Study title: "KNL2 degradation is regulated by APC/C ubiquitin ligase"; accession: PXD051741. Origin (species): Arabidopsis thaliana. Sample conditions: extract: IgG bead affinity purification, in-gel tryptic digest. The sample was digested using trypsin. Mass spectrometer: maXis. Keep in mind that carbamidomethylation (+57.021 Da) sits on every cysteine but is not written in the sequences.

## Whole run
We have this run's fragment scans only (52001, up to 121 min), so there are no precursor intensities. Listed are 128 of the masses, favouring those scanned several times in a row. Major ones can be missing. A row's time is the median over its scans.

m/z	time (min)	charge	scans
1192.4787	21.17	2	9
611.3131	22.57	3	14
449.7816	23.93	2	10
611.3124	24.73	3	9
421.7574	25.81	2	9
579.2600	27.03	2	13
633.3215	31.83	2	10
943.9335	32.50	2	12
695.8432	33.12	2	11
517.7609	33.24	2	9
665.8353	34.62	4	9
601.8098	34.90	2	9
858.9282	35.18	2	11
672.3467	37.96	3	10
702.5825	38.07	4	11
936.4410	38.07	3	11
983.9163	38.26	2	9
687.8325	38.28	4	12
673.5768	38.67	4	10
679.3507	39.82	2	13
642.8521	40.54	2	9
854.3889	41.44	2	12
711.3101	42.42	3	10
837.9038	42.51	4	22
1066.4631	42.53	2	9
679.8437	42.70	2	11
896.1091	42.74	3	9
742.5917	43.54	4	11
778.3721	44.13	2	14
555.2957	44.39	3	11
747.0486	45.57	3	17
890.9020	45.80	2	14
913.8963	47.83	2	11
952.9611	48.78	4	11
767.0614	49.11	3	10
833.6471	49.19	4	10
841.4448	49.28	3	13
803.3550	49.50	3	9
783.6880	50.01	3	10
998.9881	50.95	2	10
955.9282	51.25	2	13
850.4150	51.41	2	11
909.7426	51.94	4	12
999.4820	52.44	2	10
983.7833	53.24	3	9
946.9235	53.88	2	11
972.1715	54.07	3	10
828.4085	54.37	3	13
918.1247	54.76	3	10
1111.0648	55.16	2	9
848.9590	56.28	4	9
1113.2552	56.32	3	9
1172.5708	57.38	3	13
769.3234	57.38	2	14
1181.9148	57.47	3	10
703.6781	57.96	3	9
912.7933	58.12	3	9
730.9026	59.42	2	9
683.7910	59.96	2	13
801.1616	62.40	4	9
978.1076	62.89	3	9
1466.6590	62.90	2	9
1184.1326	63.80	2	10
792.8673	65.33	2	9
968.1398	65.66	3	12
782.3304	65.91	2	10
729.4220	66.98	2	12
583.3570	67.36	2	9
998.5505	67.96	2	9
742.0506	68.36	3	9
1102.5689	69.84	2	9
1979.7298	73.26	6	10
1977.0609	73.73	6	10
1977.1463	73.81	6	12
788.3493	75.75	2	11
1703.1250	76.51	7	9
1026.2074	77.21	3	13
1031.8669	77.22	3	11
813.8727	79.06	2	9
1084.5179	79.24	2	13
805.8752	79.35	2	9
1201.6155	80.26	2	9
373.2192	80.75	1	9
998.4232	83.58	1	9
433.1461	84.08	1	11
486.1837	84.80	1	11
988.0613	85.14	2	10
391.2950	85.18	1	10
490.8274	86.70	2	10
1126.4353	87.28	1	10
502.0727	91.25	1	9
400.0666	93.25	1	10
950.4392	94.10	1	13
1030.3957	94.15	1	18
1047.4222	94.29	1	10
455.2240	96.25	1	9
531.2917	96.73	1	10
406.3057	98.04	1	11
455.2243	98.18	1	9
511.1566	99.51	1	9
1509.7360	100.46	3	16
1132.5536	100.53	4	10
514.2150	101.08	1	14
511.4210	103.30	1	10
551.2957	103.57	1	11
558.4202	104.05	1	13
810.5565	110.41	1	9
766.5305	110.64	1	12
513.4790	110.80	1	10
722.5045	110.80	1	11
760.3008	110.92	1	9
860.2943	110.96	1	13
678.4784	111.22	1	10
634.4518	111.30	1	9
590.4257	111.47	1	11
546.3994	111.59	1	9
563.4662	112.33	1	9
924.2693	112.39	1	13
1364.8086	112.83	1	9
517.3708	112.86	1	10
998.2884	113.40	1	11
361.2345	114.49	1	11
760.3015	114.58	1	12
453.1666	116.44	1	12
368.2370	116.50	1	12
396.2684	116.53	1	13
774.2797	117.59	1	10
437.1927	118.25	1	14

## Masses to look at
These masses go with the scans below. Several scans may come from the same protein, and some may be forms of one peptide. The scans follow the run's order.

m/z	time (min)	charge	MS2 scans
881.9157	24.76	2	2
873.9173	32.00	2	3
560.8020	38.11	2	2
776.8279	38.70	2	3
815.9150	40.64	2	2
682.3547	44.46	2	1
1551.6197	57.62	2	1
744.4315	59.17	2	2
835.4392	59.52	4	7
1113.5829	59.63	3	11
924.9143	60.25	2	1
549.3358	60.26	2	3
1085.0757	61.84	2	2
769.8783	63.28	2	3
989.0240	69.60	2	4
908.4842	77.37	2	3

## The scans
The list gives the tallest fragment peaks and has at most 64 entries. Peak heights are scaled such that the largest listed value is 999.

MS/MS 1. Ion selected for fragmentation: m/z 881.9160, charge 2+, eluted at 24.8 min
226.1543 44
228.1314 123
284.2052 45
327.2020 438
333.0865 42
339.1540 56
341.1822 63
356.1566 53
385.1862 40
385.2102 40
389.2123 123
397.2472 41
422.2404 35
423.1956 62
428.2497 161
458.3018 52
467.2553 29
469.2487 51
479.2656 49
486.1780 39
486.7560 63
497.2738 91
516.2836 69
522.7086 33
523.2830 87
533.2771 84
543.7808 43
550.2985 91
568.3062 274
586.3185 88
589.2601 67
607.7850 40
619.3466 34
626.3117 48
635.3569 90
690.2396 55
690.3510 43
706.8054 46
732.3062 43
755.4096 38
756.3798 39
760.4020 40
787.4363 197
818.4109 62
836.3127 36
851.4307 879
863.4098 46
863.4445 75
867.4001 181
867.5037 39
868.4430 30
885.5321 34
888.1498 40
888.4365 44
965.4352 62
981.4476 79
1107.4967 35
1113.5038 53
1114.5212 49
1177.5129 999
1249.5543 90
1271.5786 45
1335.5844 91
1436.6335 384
First choice: NLVTSAPDM[Oxidation]SENVNQK
Match probability: 90%
Protein: Protein MODIFIER OF SNC1 1 (MOS1, Q9SB63)
Peak labels:
1177.5129 y10
327.2020 b3
1436.6335 y13
568.3062 b6-H2O
428.2497 b4
389.2123 y3
228.1314 b2
497.2738 b5-H2O
1335.5844 y12
586.3185 b6
589.2601 y10++
965.4352 y8
690.2396 internal PDM[Oxidation]SEN
1271.5786 y12-CH4SO

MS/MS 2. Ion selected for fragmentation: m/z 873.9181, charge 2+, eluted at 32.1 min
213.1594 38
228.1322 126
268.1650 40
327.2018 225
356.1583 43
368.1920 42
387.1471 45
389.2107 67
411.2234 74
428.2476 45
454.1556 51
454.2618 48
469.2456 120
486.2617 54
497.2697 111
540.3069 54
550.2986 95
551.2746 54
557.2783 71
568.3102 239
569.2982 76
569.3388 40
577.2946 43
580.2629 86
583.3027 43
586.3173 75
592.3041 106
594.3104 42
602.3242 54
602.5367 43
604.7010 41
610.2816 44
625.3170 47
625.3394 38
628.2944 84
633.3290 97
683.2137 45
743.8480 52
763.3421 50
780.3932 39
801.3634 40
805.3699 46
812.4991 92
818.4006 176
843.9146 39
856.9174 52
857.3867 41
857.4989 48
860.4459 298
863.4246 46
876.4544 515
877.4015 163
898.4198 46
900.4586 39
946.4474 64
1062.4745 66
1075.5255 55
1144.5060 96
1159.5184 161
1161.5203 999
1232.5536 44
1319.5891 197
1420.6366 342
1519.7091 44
Against scan 1, the neutral mass is about 16.00 Da lighter. Recurring here: scan 1's b2, b3, b4, b6 and y3. Shifted by that mass: that scan's y10 to 1161.5203, y12 to 1319.5891, y13 to 1420.6366.
First choice: NLVTSAPDMSENVNQK
Match probability: 99%
Protein: Protein MODIFIER OF SNC1 1 (MOS1, Q9SB63)
Peak labels:
1161.5203 y10
1420.6366 y13
568.3102 b6-H2O
327.2018 b3
1319.5891 y12
818.4006 y7
228.1322 b2
497.2697 b5-H2O
1144.5060 y10-NH3
569.2982 b6-NH3
586.3173 b6
411.2234 b4-NH3
389.2107 y3
602.3242 y5
428.2476 b4
1519.7091 y14
1232.5536 y11
801.3634 y7-NH3
780.3932 b8-H2O
213.1594 internal LV

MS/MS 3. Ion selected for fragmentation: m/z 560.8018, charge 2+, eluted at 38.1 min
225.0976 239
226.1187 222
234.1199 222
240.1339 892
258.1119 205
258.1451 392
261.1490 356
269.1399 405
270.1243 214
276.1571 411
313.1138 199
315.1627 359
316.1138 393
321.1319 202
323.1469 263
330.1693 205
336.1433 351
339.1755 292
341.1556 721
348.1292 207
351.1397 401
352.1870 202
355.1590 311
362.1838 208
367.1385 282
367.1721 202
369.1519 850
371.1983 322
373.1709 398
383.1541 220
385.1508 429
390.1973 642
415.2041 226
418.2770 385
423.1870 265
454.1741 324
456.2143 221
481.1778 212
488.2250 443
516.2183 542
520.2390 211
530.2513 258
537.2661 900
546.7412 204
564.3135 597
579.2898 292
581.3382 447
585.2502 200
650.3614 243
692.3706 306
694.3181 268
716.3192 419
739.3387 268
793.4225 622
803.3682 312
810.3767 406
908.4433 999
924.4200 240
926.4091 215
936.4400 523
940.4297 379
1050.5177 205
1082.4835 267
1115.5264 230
First choice: VLDTIEQFR
Match probability: 85%
Protein: Retrovirus-related Pol polyprotein from transposon TNT 1-94-like beta-barrel domain-containing protein (Q9LJC9)
Peak labels:
908.4433 y7
793.4225 y6
692.3706 y5
579.2898 y4

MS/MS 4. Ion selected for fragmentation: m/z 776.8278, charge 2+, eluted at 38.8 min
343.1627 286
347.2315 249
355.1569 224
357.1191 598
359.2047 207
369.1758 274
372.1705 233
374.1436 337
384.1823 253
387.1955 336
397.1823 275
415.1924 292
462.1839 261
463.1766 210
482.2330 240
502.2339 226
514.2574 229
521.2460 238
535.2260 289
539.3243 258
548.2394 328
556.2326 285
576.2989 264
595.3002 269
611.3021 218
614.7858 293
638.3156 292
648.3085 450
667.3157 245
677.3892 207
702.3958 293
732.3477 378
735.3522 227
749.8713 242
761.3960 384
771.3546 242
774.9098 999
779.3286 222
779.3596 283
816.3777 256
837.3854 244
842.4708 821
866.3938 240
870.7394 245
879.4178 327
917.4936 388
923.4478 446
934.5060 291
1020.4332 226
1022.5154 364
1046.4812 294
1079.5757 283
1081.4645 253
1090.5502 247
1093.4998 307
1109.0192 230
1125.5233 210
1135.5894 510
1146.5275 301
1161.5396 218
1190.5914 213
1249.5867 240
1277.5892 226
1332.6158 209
First choice: unknown

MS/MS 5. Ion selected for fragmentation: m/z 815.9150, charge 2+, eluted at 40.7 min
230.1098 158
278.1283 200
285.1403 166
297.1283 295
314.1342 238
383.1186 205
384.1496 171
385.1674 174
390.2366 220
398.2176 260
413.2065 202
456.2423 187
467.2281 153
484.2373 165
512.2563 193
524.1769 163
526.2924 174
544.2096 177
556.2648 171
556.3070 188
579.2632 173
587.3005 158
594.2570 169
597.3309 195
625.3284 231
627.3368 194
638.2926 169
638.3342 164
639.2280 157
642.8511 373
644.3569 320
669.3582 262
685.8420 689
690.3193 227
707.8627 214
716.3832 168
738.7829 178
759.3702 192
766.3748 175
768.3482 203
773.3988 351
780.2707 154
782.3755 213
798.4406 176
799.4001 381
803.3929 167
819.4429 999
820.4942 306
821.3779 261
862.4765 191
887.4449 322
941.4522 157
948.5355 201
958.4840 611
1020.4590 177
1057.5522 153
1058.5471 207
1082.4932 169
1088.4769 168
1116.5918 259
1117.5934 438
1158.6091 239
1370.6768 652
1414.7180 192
First choice: IFPDTVANEPLEASK
Match probability: 99%
Protein: Uncharacterized protein AT4g12540 (At4g12540, Q9SU31)
Peak labels:
685.8420 y13++
1370.6768 y13
958.4840 y9
773.3988 y7
887.4449 y8
644.3569 y6
1158.6091 y11
314.1342 internal PDT
627.3368 y6-NH3
759.3702 y14++
484.2373 internal PDTVA
941.4522 y9-NH3
1057.5522 y10

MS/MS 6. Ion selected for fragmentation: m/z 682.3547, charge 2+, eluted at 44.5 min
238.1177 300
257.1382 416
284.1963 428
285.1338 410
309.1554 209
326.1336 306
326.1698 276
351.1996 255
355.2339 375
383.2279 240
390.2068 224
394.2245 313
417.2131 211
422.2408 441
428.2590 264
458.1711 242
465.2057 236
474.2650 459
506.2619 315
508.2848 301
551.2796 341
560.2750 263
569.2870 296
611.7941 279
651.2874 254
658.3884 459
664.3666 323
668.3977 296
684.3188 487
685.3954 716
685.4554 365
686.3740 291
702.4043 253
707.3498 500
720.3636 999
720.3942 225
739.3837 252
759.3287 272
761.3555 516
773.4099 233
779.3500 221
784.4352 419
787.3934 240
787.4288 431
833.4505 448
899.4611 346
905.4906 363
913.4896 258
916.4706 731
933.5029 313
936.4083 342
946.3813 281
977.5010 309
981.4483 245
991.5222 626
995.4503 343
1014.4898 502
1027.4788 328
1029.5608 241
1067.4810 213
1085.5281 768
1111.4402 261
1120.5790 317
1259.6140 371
First choice: IMQSALPDSVFR
Match probability: 75%
Protein: Retrovirus-related Pol polyprotein from transposon TNT 1-94-like beta-barrel domain-containing protein (Q9LJC9), if the peptide is right
Peak labels:
720.3636 y6
991.5222 y9
833.4505 y7
551.2796 y10-H2O++
508.2848 y4

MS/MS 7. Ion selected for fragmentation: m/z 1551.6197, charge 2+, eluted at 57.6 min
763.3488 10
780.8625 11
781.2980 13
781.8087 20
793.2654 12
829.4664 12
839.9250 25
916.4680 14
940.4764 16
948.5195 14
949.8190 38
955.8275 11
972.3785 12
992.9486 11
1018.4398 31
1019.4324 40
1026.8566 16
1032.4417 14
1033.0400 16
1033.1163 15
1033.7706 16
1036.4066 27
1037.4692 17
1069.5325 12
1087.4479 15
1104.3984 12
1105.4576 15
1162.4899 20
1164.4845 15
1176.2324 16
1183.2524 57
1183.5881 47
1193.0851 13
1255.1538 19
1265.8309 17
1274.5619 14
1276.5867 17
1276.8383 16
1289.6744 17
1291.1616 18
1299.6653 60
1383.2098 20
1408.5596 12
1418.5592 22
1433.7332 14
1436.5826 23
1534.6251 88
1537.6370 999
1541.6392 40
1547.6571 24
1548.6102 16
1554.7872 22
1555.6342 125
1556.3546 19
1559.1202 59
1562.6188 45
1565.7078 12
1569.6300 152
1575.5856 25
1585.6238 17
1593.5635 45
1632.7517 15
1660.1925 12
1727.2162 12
First choice: unidentified

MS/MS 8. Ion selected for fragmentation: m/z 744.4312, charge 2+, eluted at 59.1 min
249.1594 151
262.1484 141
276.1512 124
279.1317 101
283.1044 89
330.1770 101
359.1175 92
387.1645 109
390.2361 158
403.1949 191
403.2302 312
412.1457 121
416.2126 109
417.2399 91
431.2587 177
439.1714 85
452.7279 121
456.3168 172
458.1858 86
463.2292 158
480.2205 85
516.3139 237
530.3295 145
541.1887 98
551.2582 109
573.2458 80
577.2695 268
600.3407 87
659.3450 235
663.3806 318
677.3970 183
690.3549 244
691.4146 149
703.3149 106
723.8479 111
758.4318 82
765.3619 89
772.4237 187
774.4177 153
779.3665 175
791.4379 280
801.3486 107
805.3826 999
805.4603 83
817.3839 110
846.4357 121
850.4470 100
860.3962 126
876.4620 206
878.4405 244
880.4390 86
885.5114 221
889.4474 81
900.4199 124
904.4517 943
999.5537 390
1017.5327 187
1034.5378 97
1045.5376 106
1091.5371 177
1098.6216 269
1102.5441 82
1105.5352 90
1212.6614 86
First choice: YILVNLLNQEIR
Match probability: 99%
Protein: WD repeat-containing protein 26 homolog (WDR26, Q9FNN2)
Peak labels:
999.5537 y8
1098.6216 y9
659.3450 y5
885.5114 y7
772.4237 y6
390.2361 b3
249.1594 a2
417.2399 y3

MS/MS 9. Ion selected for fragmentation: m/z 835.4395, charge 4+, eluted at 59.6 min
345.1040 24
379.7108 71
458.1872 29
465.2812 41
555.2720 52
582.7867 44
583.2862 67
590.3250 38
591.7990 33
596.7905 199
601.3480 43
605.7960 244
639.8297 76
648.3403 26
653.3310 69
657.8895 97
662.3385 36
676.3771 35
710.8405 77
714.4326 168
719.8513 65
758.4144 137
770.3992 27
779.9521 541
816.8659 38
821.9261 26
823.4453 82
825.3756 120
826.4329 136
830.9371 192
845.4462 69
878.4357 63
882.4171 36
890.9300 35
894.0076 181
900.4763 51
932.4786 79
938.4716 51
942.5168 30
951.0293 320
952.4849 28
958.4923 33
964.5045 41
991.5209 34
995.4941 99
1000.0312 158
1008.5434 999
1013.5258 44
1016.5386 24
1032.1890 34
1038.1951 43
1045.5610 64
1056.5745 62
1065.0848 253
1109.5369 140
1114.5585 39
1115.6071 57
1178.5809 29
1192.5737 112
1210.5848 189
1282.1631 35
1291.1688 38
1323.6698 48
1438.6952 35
First choice: no confident match

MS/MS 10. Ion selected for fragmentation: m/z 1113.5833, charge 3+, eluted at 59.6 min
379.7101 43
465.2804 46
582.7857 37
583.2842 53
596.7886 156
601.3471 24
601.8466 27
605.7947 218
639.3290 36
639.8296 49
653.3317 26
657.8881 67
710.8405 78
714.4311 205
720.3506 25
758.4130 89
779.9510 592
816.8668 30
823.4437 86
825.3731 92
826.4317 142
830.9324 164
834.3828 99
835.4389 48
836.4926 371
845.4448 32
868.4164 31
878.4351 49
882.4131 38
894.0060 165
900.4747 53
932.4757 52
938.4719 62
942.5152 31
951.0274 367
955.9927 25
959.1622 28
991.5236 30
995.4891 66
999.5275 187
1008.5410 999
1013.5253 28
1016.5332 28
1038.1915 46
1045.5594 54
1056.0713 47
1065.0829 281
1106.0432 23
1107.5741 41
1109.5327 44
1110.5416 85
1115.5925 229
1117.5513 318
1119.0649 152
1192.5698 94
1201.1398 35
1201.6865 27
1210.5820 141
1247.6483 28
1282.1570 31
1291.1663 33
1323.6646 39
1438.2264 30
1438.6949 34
First choice: not identified

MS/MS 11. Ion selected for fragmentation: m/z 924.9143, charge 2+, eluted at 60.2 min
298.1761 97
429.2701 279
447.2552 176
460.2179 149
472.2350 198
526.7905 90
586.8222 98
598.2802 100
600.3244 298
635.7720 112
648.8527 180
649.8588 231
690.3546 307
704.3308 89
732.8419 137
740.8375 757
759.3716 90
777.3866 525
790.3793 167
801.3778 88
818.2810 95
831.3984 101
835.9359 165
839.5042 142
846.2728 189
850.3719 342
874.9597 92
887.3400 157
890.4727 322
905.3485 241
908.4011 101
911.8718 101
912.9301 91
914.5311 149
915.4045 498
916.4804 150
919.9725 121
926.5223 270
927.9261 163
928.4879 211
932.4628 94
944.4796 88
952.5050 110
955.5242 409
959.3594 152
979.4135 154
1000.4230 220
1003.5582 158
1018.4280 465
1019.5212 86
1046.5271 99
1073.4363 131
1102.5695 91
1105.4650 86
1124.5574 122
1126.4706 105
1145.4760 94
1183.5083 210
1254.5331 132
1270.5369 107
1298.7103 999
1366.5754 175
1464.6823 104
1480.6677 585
First choice: DHDHNNATVTPDYPPR
Match probability: 35%
Protein: Plant UBX domain-containing protein 10 (PUX10, Q9M0N1), if the peptide is right
Peak labels:
905.3485 b8
887.3400 b8-H2O
732.8419 y13-NH3++
1464.6823 y13-NH3
944.4796 y8
1105.4650 b10

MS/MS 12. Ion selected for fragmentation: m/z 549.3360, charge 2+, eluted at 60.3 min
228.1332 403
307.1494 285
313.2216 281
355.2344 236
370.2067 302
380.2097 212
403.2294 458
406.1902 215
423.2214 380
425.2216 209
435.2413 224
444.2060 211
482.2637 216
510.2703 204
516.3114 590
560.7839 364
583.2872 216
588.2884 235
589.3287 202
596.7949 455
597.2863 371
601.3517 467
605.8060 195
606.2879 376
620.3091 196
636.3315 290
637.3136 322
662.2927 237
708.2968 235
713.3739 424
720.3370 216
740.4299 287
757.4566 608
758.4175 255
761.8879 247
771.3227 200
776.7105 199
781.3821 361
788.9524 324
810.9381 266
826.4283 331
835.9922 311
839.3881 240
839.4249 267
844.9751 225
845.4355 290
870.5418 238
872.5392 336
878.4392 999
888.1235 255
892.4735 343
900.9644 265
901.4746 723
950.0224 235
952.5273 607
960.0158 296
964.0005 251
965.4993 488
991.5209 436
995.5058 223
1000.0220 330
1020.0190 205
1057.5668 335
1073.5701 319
First choice: GGILQLLIDR
Match probability: 90%
Protein: Importin subunit alpha-9 (IMPA9, F4KF65)
Peak labels:
757.4566 y6
516.3114 y4
403.2294 y3
228.1332 b3
740.4299 y6-NH3
870.5418 y7

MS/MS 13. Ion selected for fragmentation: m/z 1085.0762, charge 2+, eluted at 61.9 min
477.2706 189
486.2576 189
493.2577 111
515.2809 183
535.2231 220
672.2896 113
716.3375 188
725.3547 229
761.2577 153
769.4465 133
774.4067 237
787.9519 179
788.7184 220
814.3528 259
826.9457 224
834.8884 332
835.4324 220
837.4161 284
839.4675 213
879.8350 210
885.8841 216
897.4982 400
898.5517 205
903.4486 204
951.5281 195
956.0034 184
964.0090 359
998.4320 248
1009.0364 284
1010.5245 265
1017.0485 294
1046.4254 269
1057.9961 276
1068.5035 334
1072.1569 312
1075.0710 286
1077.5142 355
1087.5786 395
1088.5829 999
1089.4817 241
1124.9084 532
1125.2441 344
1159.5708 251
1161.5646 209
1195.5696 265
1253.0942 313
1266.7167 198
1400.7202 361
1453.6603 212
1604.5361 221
First choice: LETAAIVAQLQGAESEVNGLR
Match probability: 90%
Protein: Uncharacterized protein T31B5_80 (T31B5_80, Q9LYV0)
Peak labels:
897.4982 b9
1400.7202 y13
964.0090 y19++
1159.5708 y11
774.4067 y7
903.4486 y8
1266.7167 b13
486.2576 b5
769.4465 b8

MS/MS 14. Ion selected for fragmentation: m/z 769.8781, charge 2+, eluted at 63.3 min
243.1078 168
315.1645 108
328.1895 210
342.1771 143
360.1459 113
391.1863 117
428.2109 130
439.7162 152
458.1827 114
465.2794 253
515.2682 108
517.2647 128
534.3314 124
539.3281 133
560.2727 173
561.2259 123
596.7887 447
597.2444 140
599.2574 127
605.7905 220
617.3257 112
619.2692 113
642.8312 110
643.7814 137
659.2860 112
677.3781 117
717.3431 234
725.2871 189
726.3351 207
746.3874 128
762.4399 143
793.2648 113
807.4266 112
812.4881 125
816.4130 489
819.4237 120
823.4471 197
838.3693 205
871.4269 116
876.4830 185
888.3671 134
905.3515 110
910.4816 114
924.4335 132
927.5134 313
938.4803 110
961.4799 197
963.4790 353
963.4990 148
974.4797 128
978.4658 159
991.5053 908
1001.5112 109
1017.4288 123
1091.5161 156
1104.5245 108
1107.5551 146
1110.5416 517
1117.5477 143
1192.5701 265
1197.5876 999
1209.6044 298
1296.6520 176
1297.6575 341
First choice: NQVSFFPFGWGPR
Match probability: 99%
Protein: hypothetical protein (AT9943_LOCUS11040, A0A7G2EQ69)
Peak labels:
1197.5876 y10
1110.5416 y9
816.4130 y7
963.4790 y8
1192.5701 b10-H2O
1296.6520 y11
243.1078 b2
342.1771 b3
515.2682 y4
315.1645 internal QVS

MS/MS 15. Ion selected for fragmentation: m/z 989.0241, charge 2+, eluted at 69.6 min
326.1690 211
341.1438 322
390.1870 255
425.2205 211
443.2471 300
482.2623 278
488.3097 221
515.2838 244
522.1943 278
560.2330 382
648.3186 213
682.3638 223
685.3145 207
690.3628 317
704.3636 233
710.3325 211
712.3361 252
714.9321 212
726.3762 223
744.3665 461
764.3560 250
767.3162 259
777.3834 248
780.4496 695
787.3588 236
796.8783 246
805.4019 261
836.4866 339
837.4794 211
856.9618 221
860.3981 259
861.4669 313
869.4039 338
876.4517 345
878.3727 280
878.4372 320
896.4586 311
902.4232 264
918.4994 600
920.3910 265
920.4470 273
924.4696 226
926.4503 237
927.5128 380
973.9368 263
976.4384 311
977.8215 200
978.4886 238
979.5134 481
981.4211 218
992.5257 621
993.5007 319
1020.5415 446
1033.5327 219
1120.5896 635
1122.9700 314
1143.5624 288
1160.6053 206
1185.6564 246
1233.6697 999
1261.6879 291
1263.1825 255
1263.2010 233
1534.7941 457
First choice: LTEVDSVLTTGEIMDLIK
Match probability: 90%
Protein: Protein NAR1 (NAR1, Q94CL6)
Peak labels:
1233.6697 y11
1120.5896 y10
918.4994 y8
744.3665 b7
1534.7941 y14
861.4669 y7
443.2471 b4
726.3762 b7-H2O
488.3097 y4
326.1690 b3-H2O

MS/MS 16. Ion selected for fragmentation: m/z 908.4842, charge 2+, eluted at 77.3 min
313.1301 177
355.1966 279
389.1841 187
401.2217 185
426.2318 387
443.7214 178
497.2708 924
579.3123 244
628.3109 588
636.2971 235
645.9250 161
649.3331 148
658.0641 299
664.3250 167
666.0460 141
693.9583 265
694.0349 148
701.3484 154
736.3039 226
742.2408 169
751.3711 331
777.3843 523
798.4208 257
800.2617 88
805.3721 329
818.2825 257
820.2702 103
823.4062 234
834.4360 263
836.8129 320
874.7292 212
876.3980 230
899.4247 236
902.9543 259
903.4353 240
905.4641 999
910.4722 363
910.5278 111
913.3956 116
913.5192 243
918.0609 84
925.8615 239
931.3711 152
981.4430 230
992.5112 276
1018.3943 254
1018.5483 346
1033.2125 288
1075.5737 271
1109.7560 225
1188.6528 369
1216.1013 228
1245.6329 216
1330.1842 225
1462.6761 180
First choice: [Acetyl]-AVAAAAMIGLPQAYLEGK
Match probability: 90%
Protein: Probable bifunctional methylthioribulose-1-phosphate dehydratase/enolase-phosphatase E1 (At5g53850, Q9FN41)
Peak labels:
905.4641 y8
497.2708 b6
628.3109 b7
426.2318 b5
1188.6528 y11
1018.5483 y9
355.1966 b4
1075.5737 y10
798.4208 b9

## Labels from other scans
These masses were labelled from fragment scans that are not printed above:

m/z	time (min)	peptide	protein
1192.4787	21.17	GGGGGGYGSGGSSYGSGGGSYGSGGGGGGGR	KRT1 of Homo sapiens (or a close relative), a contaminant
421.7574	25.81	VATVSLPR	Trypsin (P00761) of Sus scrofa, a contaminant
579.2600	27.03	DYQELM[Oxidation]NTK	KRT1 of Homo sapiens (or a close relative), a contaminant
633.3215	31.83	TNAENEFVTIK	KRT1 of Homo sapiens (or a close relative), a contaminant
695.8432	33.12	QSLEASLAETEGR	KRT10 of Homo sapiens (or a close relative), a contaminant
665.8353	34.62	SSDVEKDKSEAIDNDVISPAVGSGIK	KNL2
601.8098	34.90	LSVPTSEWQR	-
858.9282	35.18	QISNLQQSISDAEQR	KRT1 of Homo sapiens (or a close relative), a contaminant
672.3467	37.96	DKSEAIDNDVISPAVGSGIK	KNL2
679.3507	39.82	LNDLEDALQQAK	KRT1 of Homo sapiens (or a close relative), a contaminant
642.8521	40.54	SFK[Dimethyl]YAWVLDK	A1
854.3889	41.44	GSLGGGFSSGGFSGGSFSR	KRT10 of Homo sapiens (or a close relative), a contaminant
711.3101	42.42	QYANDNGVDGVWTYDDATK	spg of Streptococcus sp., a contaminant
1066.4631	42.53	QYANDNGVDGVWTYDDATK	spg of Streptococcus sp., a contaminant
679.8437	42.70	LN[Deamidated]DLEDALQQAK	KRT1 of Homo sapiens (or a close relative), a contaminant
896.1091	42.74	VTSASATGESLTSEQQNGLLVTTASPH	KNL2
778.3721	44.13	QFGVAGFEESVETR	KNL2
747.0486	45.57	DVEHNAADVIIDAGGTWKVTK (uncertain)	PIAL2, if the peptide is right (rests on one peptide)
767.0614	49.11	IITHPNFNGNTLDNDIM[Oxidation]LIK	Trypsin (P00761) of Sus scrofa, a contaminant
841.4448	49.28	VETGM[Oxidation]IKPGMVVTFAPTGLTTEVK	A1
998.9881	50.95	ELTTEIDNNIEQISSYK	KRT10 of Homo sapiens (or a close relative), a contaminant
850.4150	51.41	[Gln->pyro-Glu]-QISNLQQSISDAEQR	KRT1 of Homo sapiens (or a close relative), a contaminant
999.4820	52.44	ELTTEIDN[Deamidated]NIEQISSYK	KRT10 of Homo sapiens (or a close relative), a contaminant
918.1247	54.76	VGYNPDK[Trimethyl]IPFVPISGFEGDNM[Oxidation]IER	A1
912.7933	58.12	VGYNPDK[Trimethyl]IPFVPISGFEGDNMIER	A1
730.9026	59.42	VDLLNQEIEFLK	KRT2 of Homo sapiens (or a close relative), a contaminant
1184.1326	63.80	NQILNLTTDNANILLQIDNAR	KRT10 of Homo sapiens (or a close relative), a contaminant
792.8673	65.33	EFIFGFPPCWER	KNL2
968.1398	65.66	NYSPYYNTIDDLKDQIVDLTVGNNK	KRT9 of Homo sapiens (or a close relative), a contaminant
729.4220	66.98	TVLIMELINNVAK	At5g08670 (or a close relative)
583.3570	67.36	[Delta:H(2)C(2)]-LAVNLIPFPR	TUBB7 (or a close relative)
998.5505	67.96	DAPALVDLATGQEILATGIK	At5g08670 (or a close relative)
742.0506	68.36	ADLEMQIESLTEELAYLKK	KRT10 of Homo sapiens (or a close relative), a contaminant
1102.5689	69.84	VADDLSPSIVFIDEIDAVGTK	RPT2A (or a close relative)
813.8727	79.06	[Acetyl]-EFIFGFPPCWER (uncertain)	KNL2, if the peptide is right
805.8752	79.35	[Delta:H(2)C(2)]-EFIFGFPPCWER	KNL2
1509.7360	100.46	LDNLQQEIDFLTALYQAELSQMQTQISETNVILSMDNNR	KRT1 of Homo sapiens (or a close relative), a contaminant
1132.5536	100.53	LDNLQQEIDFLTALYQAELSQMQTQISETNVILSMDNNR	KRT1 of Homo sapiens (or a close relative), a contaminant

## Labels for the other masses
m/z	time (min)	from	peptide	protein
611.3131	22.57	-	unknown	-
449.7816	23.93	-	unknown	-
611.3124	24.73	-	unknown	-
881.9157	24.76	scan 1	NLVTSAPDM[Oxidation]SENVNQK	MOS1
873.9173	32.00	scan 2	NLVTSAPDMSENVNQK	MOS1
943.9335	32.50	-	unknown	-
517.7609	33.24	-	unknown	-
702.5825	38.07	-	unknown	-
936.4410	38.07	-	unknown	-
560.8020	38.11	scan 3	VLDTIEQFR	Retrovirus-related Pol polyprotein from transposon TNT 1-94-like beta-barrel domain-containing protein (Q9LJC9)
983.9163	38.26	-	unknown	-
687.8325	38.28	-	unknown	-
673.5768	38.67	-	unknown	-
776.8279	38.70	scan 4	unknown	-
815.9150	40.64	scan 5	IFPDTVANEPLEASK	Uncharacterized protein AT4g12540 (Q9SU31)
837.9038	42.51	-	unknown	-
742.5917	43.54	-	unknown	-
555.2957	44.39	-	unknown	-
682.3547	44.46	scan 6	IMQSALPDSVFR (uncertain)	Retrovirus-related Pol polyprotein from transposon TNT 1-94-like beta-barrel domain-containing protein (Q9LJC9), if the peptide is right
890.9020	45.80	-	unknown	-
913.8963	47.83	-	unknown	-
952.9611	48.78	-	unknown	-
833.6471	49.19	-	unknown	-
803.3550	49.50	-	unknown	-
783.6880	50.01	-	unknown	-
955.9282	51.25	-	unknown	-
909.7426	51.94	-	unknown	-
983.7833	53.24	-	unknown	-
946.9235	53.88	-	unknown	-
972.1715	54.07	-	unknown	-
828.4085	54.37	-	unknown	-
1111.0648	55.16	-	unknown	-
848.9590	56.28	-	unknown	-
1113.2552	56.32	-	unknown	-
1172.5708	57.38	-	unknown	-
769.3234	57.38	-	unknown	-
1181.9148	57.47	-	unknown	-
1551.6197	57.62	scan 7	unknown	-
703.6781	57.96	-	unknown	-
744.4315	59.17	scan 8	YILVNLLNQEIR	WDR26
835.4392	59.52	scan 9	unknown	-
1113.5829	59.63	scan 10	unknown	-
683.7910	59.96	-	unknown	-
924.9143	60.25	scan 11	DHDHNNATVTPDYPPR (only a guess)	PUX10, if the peptide is right
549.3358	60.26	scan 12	GGILQLLIDR	IMPA9
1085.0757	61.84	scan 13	LETAAIVAQLQGAESEVNGLR	Uncharacterized protein T31B5_80 (Q9LYV0)
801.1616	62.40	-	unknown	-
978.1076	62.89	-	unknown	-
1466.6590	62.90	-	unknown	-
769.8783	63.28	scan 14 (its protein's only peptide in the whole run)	NQVSFFPFGWGPR	hypothetical protein (A0A7G2EQ69) (rests on one peptide)
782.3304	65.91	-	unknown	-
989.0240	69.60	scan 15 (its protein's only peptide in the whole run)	LTEVDSVLTTGEIMDLIK	NAR1 (rests on one peptide)
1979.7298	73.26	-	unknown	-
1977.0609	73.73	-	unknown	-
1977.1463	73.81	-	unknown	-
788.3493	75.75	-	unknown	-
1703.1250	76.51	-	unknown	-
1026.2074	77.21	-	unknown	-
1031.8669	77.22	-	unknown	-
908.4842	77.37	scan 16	[Acetyl]-AVAAAAMIGLPQAYLEGK	At5g53850
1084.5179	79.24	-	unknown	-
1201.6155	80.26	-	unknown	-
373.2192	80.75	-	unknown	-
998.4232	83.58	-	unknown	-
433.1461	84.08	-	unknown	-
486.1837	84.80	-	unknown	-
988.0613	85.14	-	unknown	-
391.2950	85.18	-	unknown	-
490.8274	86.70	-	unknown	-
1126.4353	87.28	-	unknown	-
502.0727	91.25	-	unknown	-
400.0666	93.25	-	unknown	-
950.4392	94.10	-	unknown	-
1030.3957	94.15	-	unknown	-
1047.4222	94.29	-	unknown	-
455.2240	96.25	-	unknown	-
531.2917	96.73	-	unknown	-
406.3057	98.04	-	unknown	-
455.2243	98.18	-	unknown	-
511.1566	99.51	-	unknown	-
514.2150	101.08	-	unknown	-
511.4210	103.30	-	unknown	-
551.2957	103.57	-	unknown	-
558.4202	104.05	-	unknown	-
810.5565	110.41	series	likely an ethoxylated polymer, in a series 44.026 Da apart in neutral mass	-
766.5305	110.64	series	likely an ethoxylated polymer, in a series 44.026 Da apart in neutral mass	-
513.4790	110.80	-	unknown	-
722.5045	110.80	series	likely an ethoxylated polymer, in a series 44.026 Da apart in neutral mass	-
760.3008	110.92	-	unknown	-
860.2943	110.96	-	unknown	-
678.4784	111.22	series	likely an ethoxylated polymer, in a series 44.026 Da apart in neutral mass	-
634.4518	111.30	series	likely an ethoxylated polymer, in a series 44.026 Da apart in neutral mass	-
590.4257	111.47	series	likely an ethoxylated polymer, in a series 44.026 Da apart in neutral mass	-
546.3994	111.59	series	likely an ethoxylated polymer, in a series 44.026 Da apart in neutral mass	-
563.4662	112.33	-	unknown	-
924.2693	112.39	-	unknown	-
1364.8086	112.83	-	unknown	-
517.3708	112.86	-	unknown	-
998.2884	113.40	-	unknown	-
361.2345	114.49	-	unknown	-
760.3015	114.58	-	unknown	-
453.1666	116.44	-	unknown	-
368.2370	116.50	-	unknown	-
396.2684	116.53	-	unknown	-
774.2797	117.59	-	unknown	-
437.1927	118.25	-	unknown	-